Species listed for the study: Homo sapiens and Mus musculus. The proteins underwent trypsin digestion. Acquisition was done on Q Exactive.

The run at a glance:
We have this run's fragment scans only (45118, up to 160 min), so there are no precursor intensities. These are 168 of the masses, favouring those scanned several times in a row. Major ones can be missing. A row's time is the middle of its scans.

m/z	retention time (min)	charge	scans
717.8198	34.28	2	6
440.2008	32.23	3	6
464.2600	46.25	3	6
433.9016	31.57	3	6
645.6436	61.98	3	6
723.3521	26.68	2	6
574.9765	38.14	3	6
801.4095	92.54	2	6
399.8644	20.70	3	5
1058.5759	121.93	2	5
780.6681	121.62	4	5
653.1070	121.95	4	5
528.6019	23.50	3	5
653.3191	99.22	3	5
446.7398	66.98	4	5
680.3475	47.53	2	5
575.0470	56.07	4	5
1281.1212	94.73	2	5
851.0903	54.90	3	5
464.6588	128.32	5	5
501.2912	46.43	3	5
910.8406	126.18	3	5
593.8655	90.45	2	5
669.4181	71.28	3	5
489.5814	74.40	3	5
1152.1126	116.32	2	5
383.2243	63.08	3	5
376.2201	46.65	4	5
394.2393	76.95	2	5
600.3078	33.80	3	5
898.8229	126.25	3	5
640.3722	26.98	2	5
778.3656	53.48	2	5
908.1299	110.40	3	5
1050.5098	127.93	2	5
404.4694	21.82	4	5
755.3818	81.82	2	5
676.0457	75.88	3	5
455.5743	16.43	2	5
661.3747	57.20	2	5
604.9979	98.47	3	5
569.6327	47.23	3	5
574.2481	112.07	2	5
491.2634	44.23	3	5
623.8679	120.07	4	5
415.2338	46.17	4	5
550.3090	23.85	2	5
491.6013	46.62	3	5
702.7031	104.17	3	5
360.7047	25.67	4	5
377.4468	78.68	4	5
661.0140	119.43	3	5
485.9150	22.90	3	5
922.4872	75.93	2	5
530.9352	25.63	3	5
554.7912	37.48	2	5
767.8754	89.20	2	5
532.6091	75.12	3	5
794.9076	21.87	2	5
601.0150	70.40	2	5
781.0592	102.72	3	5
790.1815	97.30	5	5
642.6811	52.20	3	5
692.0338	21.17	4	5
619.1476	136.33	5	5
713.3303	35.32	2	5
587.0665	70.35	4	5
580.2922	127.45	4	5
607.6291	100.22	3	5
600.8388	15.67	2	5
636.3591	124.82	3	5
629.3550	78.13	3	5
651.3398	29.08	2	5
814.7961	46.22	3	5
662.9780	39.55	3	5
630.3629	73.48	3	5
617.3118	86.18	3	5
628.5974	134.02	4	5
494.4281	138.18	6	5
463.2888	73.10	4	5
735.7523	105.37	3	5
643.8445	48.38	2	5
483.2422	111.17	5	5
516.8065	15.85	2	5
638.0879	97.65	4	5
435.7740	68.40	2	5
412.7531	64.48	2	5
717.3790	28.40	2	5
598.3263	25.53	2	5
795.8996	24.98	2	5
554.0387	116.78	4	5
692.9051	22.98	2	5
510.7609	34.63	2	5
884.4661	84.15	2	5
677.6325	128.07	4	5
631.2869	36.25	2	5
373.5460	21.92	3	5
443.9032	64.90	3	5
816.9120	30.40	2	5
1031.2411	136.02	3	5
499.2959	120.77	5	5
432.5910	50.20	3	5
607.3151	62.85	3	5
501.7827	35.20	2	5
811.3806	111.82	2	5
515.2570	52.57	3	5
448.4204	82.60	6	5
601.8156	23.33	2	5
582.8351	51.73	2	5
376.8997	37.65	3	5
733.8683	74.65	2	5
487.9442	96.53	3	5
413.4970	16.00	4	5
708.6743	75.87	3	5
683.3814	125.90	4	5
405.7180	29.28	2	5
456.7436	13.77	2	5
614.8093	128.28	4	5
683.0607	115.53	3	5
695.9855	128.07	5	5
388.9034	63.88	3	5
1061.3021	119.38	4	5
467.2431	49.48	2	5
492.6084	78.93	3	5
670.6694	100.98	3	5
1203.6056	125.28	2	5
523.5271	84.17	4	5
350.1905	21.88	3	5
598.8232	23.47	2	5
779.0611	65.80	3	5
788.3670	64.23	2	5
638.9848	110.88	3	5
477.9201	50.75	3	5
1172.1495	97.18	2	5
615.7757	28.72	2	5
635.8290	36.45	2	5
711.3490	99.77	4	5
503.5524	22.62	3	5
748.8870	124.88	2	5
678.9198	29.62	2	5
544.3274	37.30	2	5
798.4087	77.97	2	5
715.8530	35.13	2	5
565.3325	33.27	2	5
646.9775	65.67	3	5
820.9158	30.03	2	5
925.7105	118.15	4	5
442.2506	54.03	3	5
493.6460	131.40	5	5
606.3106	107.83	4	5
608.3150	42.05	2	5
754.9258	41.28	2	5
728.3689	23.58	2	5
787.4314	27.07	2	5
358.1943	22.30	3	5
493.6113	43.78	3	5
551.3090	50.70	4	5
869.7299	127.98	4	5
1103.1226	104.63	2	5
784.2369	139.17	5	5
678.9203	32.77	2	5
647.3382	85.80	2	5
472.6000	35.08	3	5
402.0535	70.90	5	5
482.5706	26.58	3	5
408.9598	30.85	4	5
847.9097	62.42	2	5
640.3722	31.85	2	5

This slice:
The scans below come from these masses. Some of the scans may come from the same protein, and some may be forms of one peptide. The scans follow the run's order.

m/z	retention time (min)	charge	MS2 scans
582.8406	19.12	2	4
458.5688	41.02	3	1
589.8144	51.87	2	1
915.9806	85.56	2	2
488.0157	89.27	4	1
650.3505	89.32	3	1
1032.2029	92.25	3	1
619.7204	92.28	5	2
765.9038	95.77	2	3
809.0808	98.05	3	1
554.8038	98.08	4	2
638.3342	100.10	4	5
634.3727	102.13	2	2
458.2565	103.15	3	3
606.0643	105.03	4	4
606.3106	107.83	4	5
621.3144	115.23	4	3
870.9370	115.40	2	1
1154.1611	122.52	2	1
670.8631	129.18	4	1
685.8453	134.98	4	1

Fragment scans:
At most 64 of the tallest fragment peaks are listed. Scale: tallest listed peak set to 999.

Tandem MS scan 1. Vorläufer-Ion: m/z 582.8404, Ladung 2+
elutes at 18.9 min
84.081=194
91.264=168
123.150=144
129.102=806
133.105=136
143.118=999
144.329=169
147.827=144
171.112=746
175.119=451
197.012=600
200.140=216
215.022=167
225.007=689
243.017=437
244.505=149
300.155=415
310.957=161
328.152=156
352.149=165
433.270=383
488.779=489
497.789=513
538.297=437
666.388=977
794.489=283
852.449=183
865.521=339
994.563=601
Ions assigned: no assignments
Shortlist: no peptide assigned

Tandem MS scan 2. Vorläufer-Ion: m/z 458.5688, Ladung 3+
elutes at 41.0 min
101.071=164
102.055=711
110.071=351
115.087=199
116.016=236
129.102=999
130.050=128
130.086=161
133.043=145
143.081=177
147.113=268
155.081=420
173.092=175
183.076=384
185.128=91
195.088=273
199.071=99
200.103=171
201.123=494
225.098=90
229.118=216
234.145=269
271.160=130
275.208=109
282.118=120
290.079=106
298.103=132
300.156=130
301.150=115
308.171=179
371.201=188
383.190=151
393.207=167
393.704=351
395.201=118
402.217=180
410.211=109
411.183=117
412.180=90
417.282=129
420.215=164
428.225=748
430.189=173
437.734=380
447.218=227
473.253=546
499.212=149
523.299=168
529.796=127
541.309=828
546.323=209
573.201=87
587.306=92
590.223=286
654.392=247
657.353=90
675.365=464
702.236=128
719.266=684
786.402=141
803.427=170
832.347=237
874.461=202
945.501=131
Ions assigned: y1-H2O 129.102, a1 102.055, y9++ 473.253, y6 675.365, b2-H2O 183.076, y8++ 437.734, y7-NH3++ 393.704, y1 147.113, y5 546.323, y8 874.461, y7++ 402.217, a2 173.092, y7 803.427, y7-H2O++ 393.207, imm Q 101.071, y1-NH3 130.086, y7-NH3 786.402, b3-H2O 298.103, y9 945.501, int. ADL 300.156, y4 417.282, y10++ 529.796, b4-H2O 411.183, y2 275.208, y11++ 587.306, y6-H2O 657.353
Shortlist: {"EADLAAQEEAAKK": 0.99}
From: Large ribosomal subunit protein uL11m (MRPL11, Q9Y3B7)
Probable second peptide in the scan: KGDEC(cam)ELLGHSK/3 at m/z 458.22, with y2 234.145, b3 301.150, y3 371.201, y4 428.225, b4 430.189, y5 541.309, b5 590.223, y6 654.392, b6 719.266, b7 832.347

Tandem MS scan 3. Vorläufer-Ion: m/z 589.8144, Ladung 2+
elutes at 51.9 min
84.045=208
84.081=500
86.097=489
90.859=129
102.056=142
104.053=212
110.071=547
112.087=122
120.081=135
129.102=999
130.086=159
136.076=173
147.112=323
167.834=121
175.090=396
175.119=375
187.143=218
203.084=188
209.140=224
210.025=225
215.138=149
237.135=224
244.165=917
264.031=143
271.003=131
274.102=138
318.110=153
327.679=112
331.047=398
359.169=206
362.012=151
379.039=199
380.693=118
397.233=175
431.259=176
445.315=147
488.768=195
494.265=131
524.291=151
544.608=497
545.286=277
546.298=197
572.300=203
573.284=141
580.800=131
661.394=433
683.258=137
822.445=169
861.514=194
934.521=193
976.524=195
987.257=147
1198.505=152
Ions assigned: imm K-NH3 84.081, imm L/I 86.097, y6 661.394, a2 175.090, y1 175.119, imm M 104.053, y9++ 488.768, y9 976.524, y8 861.514, b2 203.084, y8++ 431.259, b3 318.110, y10++ 524.291, int. ADS 274.102, p-H2O++ 580.800, imm R-NH3 112.087
Shortlist: {"MADSLASKVTR": 0.98}
From: BET1-like protein (BET1L, Q9NYM9)

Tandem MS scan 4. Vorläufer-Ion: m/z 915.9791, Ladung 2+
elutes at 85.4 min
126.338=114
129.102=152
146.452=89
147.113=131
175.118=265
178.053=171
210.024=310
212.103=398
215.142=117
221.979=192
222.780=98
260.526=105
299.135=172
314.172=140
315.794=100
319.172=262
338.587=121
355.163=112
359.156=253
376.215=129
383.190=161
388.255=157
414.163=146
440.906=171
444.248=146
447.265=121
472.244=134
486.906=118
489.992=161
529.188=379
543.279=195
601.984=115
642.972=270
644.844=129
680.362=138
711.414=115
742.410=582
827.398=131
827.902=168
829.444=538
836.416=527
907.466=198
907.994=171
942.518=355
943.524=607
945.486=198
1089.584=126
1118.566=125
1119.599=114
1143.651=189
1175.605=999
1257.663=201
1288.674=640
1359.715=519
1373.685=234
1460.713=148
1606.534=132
Ions assigned: y11 1175.605, y12 1288.674, y13 1359.715, b3-H2O 212.103, y1 175.118, y3 319.172, b4 359.156, p-NH3++ 907.466, b6 543.279, int. AEL 314.172, y13++ 680.362, b5 472.244, y12++ 644.844, y10 1118.566, y4 447.265
Shortlist: {"ASAELALGENSEVLKSGR": 0.90}
From: Aspartate aminotransferase, mitochondrial (GOT2, P00505)
Probable second peptide in the scan: ASPNSDDTVLSPQELQK/2 at m/z 914.95, with y1 147.113, y3 388.255, y6 742.410, y7 829.444, y8 942.518, y11 1257.663

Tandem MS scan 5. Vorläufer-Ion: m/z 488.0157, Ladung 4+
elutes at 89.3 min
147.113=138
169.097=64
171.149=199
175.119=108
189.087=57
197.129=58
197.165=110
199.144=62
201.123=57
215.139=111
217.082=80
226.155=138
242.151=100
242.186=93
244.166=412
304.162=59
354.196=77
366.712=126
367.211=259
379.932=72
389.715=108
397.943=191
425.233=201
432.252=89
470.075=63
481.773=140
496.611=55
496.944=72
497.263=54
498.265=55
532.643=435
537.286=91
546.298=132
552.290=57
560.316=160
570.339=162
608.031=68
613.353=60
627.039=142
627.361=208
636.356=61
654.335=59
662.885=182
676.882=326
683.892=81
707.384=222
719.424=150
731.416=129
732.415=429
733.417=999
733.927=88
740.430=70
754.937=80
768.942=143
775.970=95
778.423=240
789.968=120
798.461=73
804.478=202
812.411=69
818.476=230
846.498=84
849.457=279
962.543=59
Ions assigned: y7 849.457, y6 778.423, y5 707.384, y7++ 425.233, a2 171.149, y4 560.316, y8++ 481.773, y9++ 546.298, y1 175.119, y6++ 389.715, y9-H2O++ 537.286, y3 432.252, y5++ 354.196, b2 199.144, y8 962.543, y11++ 654.335, y2 304.162
Shortlist: {"VVKDLSSEELAAFQKER": 0.99}
From: Large ribosomal subunit protein uL11m (MRPL11, Q9Y3B7)

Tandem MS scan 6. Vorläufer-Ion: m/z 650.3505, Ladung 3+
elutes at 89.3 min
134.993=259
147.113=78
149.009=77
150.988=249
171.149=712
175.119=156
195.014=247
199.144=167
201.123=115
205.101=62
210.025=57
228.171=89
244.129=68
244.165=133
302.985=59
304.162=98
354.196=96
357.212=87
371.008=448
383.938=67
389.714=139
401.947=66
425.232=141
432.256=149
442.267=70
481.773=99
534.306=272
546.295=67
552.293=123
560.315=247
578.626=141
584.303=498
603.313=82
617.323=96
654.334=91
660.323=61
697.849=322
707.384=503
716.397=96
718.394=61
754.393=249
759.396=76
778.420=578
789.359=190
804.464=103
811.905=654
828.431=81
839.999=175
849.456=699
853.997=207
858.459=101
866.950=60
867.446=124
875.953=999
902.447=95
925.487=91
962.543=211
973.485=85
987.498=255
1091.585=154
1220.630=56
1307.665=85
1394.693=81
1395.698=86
Same neutral mass as scan 5, in a different charge state and at about the same time. Recurring here: that scan's y6, y6++, y7, y7++, y8, y8++, y9++ and y11++.
Ions assigned: y15++ 875.953, a2 171.149, y7 849.456, y14++ 811.905, y6 778.420, y5 707.384, y15+++ 584.303, y12++ 697.849, b9 987.498, y13++ 754.393, y4 560.315, y8 962.543, b2 199.144, y1 175.119, y9 1091.585, y3 432.256, y7++ 425.232, y6++ 389.714, y15-NH3++ 867.446, int. LS 201.123, b8 858.459, y8++ 481.773, y2 304.162, y16+++ 617.323, y5++ 354.196, y11++ 654.334, y16++ 925.487, int. VK 228.171, int. KDL 357.212, y12 13C 1395.698, y11 1307.665, y12 1394.693, b14++ 759.396, b4 442.267, int. KD 244.129, y9++ 546.295, y15-H2O++ 866.950, y10 1220.630
Shortlist: {"VVKDLSSEELAAFQKER": 0.99}
From: Large ribosomal subunit protein uL11m (MRPL11, Q9Y3B7)

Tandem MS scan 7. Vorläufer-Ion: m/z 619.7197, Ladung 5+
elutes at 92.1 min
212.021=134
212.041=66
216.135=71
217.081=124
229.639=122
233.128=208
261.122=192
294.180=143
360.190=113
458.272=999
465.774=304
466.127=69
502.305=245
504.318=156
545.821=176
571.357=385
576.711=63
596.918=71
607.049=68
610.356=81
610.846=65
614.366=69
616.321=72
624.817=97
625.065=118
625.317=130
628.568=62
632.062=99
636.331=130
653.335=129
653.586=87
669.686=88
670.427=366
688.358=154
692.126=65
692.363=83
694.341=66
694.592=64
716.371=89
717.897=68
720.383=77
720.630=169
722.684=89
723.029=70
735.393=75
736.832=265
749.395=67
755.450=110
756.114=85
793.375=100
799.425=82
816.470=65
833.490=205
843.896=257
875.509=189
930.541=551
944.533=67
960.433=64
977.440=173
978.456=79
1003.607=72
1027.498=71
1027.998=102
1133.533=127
Ions assigned: y4 458.272, y8 930.541, y5 571.357, y6 670.427, y8++ 465.774, y7 833.490, y19+++ 688.358, y17+++ 636.331, b2 217.081, y4++ 229.639, int. PYV 360.190, y14-H2O++ 799.425, p-NH3^5 616.321, y7-NH3 816.470
Shortlist: {"DTNSKKMNLGVGAYRDDNGKPYVLPSVR": 0.90}
From: Aspartate aminotransferase, mitochondrial (GOT2, P00505)

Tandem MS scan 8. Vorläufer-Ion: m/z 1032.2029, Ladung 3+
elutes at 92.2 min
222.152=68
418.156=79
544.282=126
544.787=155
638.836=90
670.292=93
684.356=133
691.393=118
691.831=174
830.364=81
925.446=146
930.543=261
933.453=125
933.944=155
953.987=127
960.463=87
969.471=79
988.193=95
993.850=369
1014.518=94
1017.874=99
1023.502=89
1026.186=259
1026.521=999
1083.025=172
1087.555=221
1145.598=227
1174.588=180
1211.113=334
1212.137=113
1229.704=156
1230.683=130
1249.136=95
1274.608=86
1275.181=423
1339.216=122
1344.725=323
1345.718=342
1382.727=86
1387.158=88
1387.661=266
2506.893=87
Ions assigned: p-NH3+++ 1026.521, y23++ 1275.181, y27+++ 993.850, y12 13C 1345.718, y22++ 1211.113, y12 1344.725, y8 930.543, p-H2O+++ 1026.186, y21++ 1145.598, b20++ 1083.025, y11 1229.704, y17++ 953.987, b17++ 933.453, y24++ 1339.216, b9-H2O 1014.518, y25++ 1382.727, b4 418.156
Shortlist: {"DTNSKKMNLGVGAYRDDNGKPYVLPSVR": 0.90}
From: Aspartate aminotransferase, mitochondrial (GOT2, P00505)

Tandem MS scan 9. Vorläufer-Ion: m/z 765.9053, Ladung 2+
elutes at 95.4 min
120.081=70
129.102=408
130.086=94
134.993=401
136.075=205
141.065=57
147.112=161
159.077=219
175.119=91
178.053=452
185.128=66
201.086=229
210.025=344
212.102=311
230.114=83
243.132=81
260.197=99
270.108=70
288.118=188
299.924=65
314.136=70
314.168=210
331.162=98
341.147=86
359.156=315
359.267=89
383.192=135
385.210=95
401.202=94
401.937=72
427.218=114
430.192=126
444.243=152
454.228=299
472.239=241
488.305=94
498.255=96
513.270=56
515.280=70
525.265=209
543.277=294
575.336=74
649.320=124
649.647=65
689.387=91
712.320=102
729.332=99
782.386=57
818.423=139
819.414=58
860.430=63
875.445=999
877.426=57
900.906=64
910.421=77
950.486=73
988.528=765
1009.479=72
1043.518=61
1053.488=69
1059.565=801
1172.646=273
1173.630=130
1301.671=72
Against scan 4, the neutral mass is about 300.15 Da lighter. Shared peaks include that scan's b4, b5 and b6. Moved by the same mass: scan 4's y4 to 147.112 (y1 here), y10 to 818.423 (y7 here), y11 to 875.445 (y8 here), y12 to 988.528 (y9 here), y13 to 1059.565 (y10 here).
Ions assigned: y8 875.445, y10 1059.565, y9 988.528, y1-H2O 129.102, b4 359.156, b3-H2O 212.102, b5-H2O 454.228, b6 543.277, y11 1172.646, b5 472.239, int. AE 201.086, b2 159.077, int. AEL 314.168, b6-H2O 525.265, int. SAE 288.118, y1 147.112, a5 444.243, y7 818.423, int. NSEV 430.192, y2 260.197, a4 331.162, int. AELA 385.210, y4 488.305, y1-NH3 130.086, y7-NH3++ 401.202, y6 689.387, y3 359.267, b4-H2O 341.147, b3 230.114, int. EL 243.132, y5 575.336, int. SAE-H2O 270.108, a6 515.280, int. LA 185.128, b2-H2O 141.065
Shortlist: {"ASAELALGENSEVLK": 0.99}
From: Aspartate aminotransferase, mitochondrial (GOT2, P00505)

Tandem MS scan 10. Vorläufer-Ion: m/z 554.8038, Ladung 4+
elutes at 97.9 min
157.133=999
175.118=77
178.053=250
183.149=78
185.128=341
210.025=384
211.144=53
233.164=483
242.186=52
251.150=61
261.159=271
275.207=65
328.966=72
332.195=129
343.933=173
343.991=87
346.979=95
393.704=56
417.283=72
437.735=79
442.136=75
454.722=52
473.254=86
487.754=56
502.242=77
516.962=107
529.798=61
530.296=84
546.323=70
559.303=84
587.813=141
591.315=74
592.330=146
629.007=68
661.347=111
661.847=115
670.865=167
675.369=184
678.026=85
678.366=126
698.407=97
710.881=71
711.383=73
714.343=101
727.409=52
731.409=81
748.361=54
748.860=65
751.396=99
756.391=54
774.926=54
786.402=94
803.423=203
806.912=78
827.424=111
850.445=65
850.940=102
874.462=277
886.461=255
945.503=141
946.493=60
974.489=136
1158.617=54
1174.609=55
Against scan 2, the neutral mass is about 842.50 Da heavier. Shared peaks include that scan's y5, y6, y7, y8, y8++, y9, y9++ and y10++.
Ions assigned: a2 157.133, int. IF-CO 233.164, b2 185.128, y8 874.462, int. IF 261.159, y17++ 886.461, y7 803.423, y6 675.369, y9 945.503, b3 332.195, y19+++ 13C 678.366, b16-NH3++ 827.424, y16++ 850.940, y14++ 751.396, y7-NH3 786.402, y9++ 473.254, y19+++ 678.026, y8++ 437.735, y15-NH3++ 806.912, y17+++ 591.315, y4 417.283, y5 546.323, y18+++ 629.007, y2 275.207, y10++ 529.798, y7-NH3++ 393.704, b11 1158.617
Shortlist: {"AIFLAAQKEADLAAQEEAAKK": 0.99}
From: Large ribosomal subunit protein uL11m (MRPL11, Q9Y3B7)

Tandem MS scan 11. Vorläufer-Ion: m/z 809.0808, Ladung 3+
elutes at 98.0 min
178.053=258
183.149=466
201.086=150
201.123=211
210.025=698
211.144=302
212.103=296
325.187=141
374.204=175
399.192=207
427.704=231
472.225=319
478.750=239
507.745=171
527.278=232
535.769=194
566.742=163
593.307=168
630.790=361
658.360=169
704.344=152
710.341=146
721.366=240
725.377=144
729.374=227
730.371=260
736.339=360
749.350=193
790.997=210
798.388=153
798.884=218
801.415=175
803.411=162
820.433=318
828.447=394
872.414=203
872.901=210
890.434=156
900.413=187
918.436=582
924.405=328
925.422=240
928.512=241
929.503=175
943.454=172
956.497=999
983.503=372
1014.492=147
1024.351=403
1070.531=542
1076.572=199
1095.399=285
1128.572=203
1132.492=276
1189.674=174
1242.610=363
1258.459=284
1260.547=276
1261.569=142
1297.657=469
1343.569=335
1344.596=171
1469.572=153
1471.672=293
Ions assigned: b8 918.436, y9 1070.531, y12 1297.657, y8 983.503, b12 1242.610, y7 820.433, y6 721.366, a2 201.123, b10 1128.572, y9++ 535.769, y5 593.307, a8 890.434, y6-NH3 704.344, int. PIGG 325.187
Shortlist: {"EVDRMVSTPIGGLSYVQGC(cam)TKK": 0.90}
From: Medium-chain acyl-CoA ligase ACSF2, mitochondrial (ACSF2, Q96CM8)

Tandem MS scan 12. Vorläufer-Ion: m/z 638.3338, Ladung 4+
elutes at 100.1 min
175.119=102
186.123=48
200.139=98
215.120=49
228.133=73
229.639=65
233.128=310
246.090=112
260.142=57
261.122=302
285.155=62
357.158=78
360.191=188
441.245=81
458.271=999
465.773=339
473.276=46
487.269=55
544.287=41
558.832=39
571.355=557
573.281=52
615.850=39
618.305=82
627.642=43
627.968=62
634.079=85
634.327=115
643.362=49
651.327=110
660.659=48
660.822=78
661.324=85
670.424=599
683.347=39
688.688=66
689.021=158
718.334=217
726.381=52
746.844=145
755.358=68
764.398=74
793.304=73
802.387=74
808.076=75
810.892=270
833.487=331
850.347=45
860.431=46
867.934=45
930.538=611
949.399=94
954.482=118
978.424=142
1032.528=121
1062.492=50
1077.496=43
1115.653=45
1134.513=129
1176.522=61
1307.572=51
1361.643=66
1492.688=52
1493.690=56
Against scan 7, the neutral mass is about 544.26 Da lighter. The peaks in common include that scan's y4, y4++, y5, y6, y7, y8 and y8++.
Ions assigned: y4 458.271, y8 930.538, y6 670.424, y5 571.355, y8++ 465.773, y7 833.487, int. PY-CO 233.128, int. PY 261.122, b15++ 810.892, b13++ 718.334, int. PYV 360.191, y19+++ 13C 689.021, b14++ 746.844, y19++ 1032.528, y17++ 954.482, p-NH3++++ 13C 634.327, int. MN 246.090, y1 175.119, int. NL-CO 200.139, b12++ 13C 661.324, p-NH3++++ 634.079, y4-NH3 441.245, b3-NH3 357.158, b12++ 660.822, y22+++ 808.076, y21+++ 764.398, int. NL 228.133, y19+++ 688.688, y4++ 229.639, int. NLG 285.155, b2 260.142, b14 13C 1493.690, b4 487.269, y20+++ 726.381, b16+++ 573.281, b14 1492.688, b6 643.362, int. GK 186.123, b18+++ 660.659, int. PYVL 473.276, y10 1115.653, b17+++ 627.642, b5 544.287, b7-NH3 683.347, y11++ 615.850
Shortlist: {"KMNLGVGAYRDDN(deam)GKPYVLPSVR": 0.98}
From: Aspartate aminotransferase, mitochondrial (GOT2, P00505)

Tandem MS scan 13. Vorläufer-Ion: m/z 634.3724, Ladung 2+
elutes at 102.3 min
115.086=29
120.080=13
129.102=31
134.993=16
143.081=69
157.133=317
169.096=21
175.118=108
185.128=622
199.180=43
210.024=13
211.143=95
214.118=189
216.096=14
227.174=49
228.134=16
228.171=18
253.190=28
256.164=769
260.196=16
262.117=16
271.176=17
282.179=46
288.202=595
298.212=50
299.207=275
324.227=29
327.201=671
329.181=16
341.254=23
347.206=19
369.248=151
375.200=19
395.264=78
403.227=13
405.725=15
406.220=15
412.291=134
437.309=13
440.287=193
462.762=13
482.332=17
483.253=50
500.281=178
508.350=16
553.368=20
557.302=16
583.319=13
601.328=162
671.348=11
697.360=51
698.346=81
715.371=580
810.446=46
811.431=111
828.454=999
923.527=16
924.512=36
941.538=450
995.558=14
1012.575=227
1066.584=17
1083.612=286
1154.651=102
Ions assigned: y7 828.454, b3 256.164, b4 327.201, b2 185.128, y2 288.202, y6 715.371, y8 941.538, a2 157.133, y10 1083.612, a4 299.207, y9 1012.575, b5 440.287, int. AAA 214.118, y4 500.281, y5 601.328, int. AAIL 369.248, a5 412.291, y7-NH3 811.431, y1 175.118, y11 1154.651, y6-NH3 698.346, int. AA 143.081, y6-H2O 697.360, int. AIL 298.212, y4-NH3 483.253, int. IL 227.174, y7-H2O 810.446, int. IL-CO 199.180, y8-NH3 924.512, int. AA-CO 115.086, b6 553.368, a3 228.171, y2-NH3 271.176, y10-NH3 1066.584, y8-H2O 923.527, int. LNT 329.181, int. LN 228.134, y7-NH3++ 406.220, y7-H2O++ 405.725, int. NT 216.096, y5-H2O 583.319, y3 403.227, y8-NH3++ 462.762
Shortlist: {"IAAAILNTPDLR": 0.99}
From: Aspartate aminotransferase, mitochondrial (GOT2, P00505)

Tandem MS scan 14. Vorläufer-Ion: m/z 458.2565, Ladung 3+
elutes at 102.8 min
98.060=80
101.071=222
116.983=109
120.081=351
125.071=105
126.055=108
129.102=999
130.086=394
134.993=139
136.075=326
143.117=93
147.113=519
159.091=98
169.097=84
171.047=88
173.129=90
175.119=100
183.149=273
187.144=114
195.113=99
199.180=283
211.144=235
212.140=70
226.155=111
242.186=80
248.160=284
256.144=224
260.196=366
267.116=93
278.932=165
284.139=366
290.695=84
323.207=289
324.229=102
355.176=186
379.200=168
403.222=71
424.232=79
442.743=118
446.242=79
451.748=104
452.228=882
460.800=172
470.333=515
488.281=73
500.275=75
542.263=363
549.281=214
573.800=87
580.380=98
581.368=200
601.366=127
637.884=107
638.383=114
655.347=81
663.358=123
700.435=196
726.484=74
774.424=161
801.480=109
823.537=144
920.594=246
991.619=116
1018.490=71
Ions assigned: y1-H2O 129.102, y1 147.113, y1-NH3 130.086, y4 542.263, imm F 120.081, imm Y 136.075, y2 248.160, a2 199.180, y3 379.200, y9++ 573.800, y5 655.347, y8 1018.490
Shortlist: {"LIKEFSIYMTK": 0.99}
From: Aspartate aminotransferase, mitochondrial (GOT2, P00505)
Probable second peptide in the scan: ITVLEALR/2 at m/z 457.79, with y1 175.119, y4 488.281, y5 601.366, y6 700.435, y7 801.480

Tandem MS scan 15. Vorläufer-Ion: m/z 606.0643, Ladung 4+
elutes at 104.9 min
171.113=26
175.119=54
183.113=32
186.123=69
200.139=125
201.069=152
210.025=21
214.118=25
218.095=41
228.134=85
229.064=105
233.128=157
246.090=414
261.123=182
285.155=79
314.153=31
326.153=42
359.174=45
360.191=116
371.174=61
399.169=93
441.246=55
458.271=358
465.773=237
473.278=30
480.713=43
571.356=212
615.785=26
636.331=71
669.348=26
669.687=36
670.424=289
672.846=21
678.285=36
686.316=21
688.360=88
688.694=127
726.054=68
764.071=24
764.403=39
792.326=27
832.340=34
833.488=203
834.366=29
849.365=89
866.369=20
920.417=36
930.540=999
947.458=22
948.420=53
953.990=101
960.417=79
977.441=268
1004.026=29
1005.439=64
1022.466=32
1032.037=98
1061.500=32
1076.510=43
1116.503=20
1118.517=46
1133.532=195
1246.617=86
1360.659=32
Relative to scan 7, this peptide measures about 673.33 Da lighter. Shared peaks include scan 7's y4, y5, y6, y7, y8, y8++, y17+++ and y19+++.
Ions assigned: y8 930.540, b2 246.090, y4 458.271, y6 670.424, y8++ 465.773, y5 571.356, y7 833.488, int. PY 261.123, int. PY-CO 233.128, y19+++ 13C 688.694, int. NL-CO 200.139, int. PYV 360.191, b2-NH3 229.064, y17++ 953.990, y19++ 1032.037, b4-NH3 399.169, y19+++ 688.360, int. NL 228.134, int. NLG 285.155, y17+++ 636.331, int. GK 186.123, y20+++ 726.054, y4-NH3 441.246, y1 175.119, b3 359.174, a2 218.095, y21+++ 13C 764.403, y18+++ 13C 669.687, int. PYVL 473.278, y18+++ 669.348, int. LG 171.113, int. GVG 214.118, y21+++ 764.071
Shortlist: {"MNLGVGAYRDDNGKPYVLPSVR": 0.99}
From: Aspartate aminotransferase, mitochondrial (GOT2, P00505)

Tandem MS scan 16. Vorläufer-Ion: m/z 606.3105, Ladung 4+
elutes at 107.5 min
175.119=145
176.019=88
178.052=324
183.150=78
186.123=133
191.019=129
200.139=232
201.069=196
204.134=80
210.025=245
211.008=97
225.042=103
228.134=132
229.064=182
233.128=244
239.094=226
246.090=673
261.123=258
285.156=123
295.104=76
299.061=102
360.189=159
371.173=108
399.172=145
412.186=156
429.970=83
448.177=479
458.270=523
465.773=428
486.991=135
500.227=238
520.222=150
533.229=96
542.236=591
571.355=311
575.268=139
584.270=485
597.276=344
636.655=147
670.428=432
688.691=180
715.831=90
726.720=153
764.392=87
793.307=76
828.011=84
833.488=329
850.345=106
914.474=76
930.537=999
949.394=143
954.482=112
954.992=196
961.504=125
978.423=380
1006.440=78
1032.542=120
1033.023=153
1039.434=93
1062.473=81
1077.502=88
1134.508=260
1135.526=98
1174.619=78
Compared with scan 15, the neutral mass is about 0.98 Da heavier. Recurring here: scan 15's b2, y1, y4, y5, y6, y7, y8 and y8++. Moved by the same mass, divided by the ion's charge: scan 15's y17++ to 954.482, y17+++ to 636.655, y19++ to 1032.542, y19+++ to 688.691, y21+++ to 764.392.
Ions assigned: y8 930.537, b2 246.090, y4 458.270, y6 670.428, y8++ 465.773, y7 833.488, y5 571.355, y17++ 13C 954.992, b2-NH3 229.064, y19+++ 688.691, int. PYV 360.189, y17+++ 636.655, b4-NH3 399.172, y1 175.119, int. VGA 228.134, int. NLG 285.156, y19++ 1032.542, y17++ 954.482, b10 1077.502, y21+++ 764.392
Shortlist: {"MNLGVGAYRDDN(deam)GKPYVLPSVR": 0.90}
From: Aspartate aminotransferase, mitochondrial (GOT2, P00505)

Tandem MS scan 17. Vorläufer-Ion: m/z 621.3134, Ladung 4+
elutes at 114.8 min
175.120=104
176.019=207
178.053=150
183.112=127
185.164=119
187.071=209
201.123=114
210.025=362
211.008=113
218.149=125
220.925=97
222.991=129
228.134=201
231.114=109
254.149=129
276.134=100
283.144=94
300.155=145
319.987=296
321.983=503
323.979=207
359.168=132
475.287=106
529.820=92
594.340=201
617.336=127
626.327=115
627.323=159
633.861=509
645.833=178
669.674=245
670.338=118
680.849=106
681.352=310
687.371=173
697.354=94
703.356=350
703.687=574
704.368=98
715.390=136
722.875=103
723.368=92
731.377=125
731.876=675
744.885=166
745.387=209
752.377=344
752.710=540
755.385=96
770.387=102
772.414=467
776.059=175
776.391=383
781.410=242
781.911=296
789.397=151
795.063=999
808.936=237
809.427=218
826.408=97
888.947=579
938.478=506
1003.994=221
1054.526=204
Ions assigned: y21+++ 795.063, y15++ 888.947, y18+++ 13C 703.687, y19+++ 13C 752.710, y16++ 938.478, y20+++ 13C 776.391, y18+++ 703.356, y19+++ 752.377, y17+++ 669.674, y14++ 808.936, y17++ 1003.994, y13++ 13C 745.387, y18++ 1054.526, y10++ 594.340, b3 228.134, y20+++ 776.059, y12++ 687.371, y13++ 744.885, y4 475.287, int. GAF 276.134, y9++ 529.820
Shortlist: {"VGAFTMVC(cam)KDADEAKRVESQLK": 0.99}
From: Aspartate aminotransferase, mitochondrial (GOT2, P00505)

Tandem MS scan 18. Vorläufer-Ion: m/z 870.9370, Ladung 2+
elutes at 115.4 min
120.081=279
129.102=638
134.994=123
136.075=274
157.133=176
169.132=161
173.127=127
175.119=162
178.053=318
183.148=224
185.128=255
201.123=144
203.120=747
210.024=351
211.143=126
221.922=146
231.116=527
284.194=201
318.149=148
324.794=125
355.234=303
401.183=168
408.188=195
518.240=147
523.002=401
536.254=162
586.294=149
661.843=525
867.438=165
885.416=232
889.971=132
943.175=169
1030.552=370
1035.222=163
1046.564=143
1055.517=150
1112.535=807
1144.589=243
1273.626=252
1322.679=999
Ions assigned: y13 1322.679, y11 1112.535, a2 203.120, y1-H2O 129.102, b2 231.116, y13++ 661.843, imm Y 136.075, y8 885.416, int. PI-CO 183.148, y4 408.188, b4-H2O 401.183, y5 536.254, y10 1055.517, b3 318.149, y5-H2O 518.240, int. LS 201.123, int. LS-CO 173.127, int. PI 211.143
Shortlist: {"MVSTPIGGLSYVQGCTK": 0.99}
From: Medium-chain acyl-CoA ligase ACSF2, mitochondrial (ACSF2, Q96CM8)

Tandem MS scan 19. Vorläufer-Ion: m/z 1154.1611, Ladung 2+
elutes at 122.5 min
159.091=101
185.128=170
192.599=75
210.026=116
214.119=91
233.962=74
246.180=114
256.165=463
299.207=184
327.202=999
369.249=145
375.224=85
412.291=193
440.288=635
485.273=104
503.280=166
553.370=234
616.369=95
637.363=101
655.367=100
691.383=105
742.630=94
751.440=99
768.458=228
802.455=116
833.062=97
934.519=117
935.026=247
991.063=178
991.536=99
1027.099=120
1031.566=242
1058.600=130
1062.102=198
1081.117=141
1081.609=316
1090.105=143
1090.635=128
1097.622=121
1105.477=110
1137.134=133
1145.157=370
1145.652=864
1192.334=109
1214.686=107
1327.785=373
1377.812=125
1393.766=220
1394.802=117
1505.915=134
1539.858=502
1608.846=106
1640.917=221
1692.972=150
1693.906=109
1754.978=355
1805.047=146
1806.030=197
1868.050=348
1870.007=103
Against scan 13, this peptide measures about 1039.58 Da heavier. Recurring here: that scan's b2, b3, b4, b5 and b6. Moved by the same mass: that scan's y1 to 1214.686 (y9 here), y2 to 1327.785 (y10 here), y4 to 1539.858 (y12 here), y5 to 1640.917 (y13 here), y6 to 1754.978 (y14 here).
Ions assigned: b4 327.202, p-NH3++ 1145.652, b5 440.288, y12 1539.858, b3 256.165, y10 1327.785, p-H2O++ 1145.157, y14 1754.978, y15 1868.050, y15++ 13C 935.026, b18++ 1031.566, b6 553.370, b8 768.458, y13 1640.917, y18++ 1062.102, a5 412.291, a4 299.207, y16++ 991.063, b2 185.128, y4 503.280, b16 1805.047, int. AAIL 369.249, b19++ 1081.117, y8 1058.600, b13 1377.812, y19++ 1097.622, y15++ 934.519, y6 802.455, y2 246.180, y9 1214.686, y4-H2O 485.273, imm W 159.091, b8-NH3 751.440, y5 616.369, int. AAA 214.119, y3 375.224
Shortlist: {"IAAAILNTPDLRKQWLQEVK": 0.99}
From: Aspartate aminotransferase, mitochondrial (GOT2, P00505)

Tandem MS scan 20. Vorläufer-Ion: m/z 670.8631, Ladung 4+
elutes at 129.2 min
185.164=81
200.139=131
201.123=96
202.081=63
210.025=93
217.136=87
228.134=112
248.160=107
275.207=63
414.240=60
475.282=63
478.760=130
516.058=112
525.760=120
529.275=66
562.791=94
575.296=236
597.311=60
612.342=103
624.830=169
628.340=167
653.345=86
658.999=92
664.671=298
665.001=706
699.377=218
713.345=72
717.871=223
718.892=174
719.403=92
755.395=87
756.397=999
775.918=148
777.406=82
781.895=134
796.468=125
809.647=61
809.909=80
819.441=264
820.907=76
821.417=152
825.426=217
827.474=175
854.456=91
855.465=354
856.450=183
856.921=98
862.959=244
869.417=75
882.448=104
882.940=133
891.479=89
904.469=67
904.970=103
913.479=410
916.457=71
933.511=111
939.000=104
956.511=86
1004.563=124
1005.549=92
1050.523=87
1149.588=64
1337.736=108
Ions assigned: b8 756.397, y17++ 913.479, b9 855.465, y15++ 819.441, y16++ 862.959, b7 699.377, a9 827.474, y13++ 718.892, b6 628.340, y14++ 775.918, int. QV-CO 200.139, b10++ 478.760, y7 796.468, y9 1004.563, int. QV 228.134, y8 933.511, y12 1337.736, y2 248.160, y17-NH3++ 904.970, y5 612.342, int. IS 201.123, y16-NH3++ 854.456, b10 956.511, y17-H2O++ 904.469, b5 529.275, y4 475.282, int. SN 202.081
Shortlist: {"DGRISVAGVTSSNVGYLAHAIHQVTK": 0.99}
From: Aspartate aminotransferase, mitochondrial (GOT2, P00505)

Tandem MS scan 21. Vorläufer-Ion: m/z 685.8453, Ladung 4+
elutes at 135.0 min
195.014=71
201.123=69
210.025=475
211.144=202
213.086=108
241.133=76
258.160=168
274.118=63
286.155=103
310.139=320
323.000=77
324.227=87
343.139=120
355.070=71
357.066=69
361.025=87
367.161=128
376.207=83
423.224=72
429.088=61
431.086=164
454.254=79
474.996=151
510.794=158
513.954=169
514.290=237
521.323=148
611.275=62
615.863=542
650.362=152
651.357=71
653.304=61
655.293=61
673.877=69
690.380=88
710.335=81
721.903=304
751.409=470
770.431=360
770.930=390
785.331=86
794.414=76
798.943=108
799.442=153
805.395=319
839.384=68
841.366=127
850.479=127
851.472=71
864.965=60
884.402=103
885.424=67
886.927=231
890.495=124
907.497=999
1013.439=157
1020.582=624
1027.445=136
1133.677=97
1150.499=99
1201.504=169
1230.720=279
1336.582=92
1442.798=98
Ions assigned: y8 907.497, y9 1020.582, y11++ 615.863, y6 751.409, y14++ 13C 770.930, y14++ 770.431, int. PPD 310.139, y13++ 721.903, y11 1230.720, y14+++ 13C 514.290, int. PI 211.144, b10 1201.504, y14+++ 513.954, y9++ 510.794, b8 1013.439, y15++ 13C 799.442, y5 650.362, y4 521.323, int. GPPD 367.161, y7 850.479, b3-H2O 343.139, int. PD 213.086, y15++ 798.943, b7 884.402, y13 1442.798, y10 1133.677, int. PIL 324.227, b6 785.331, y6++ 376.207, y8++ 454.254, int. PDPI 423.224, int. VT 201.123, int. SW 274.118, int. WWTH 611.275
Shortlist: {"SSWWTHVEMGPPDPILGVTEAFKR": 0.99}
From: Aspartate aminotransferase, mitochondrial (GOT2, P00505)

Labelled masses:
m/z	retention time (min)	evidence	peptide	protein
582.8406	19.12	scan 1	unassigned	-
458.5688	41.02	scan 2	EADLAAQEEAAKK	MRPL11
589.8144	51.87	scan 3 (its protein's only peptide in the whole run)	MADSLASKVTR	BET1L (rests on one peptide)
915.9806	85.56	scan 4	ASAELALGENSEVLKSGR	GOT2
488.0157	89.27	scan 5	VVKDLSSEELAAFQKER	MRPL11
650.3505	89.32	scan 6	VVKDLSSEELAAFQKER	MRPL11
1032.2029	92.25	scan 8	DTNSKKMNLGVGAYRDDNGKPYVLPSVR	GOT2
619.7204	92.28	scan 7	DTNSKKMNLGVGAYRDDNGKPYVLPSVR	GOT2
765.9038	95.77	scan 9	ASAELALGENSEVLK	GOT2
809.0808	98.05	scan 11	EVDRMVSTPIGGLSYVQGC(cam)TKK	ACSF2
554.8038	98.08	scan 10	AIFLAAQKEADLAAQEEAAKK	MRPL11
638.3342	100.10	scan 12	KMNLGVGAYRDDN(deam)GKPYVLPSVR	GOT2
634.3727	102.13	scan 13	IAAAILNTPDLR	GOT2
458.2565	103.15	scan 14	LIKEFSIYMTK	GOT2
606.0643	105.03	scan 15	MNLGVGAYRDDNGKPYVLPSVR	GOT2
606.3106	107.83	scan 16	MNLGVGAYRDDN(deam)GKPYVLPSVR	GOT2
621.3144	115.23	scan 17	VGAFTMVC(cam)KDADEAKRVESQLK	GOT2
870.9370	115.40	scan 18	MVSTPIGGLSYVQGCTK	ACSF2
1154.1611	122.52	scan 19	IAAAILNTPDLRKQWLQEVK	GOT2
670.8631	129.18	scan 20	DGRISVAGVTSSNVGYLAHAIHQVTK	GOT2
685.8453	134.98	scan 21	SSWWTHVEMGPPDPILGVTEAFKR	GOT2

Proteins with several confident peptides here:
- Scans 2, 5, 6 and 10: 3 peptides of Large ribosomal subunit protein uL11m (MRPL11, Q9Y3B7). These scans cover residues 155-192 of its 192 residues.
- Scans 4, 7, 8, 9, 12, 13, 14, 15, 16, 17, 19, 20 and 21: 11 peptides of Aspartate aminotransferase, mitochondrial (GOT2, P00505). These scans cover residues 30-81, 108-125, 288-309, 326-345 and 394-430 of its 430 residues.
- Scans 11 and 18: 2 peptides of Medium-chain acyl-CoA ligase ACSF2, mitochondrial (ACSF2, Q96CM8). These scans cover residues 46-67 of its 615 residues.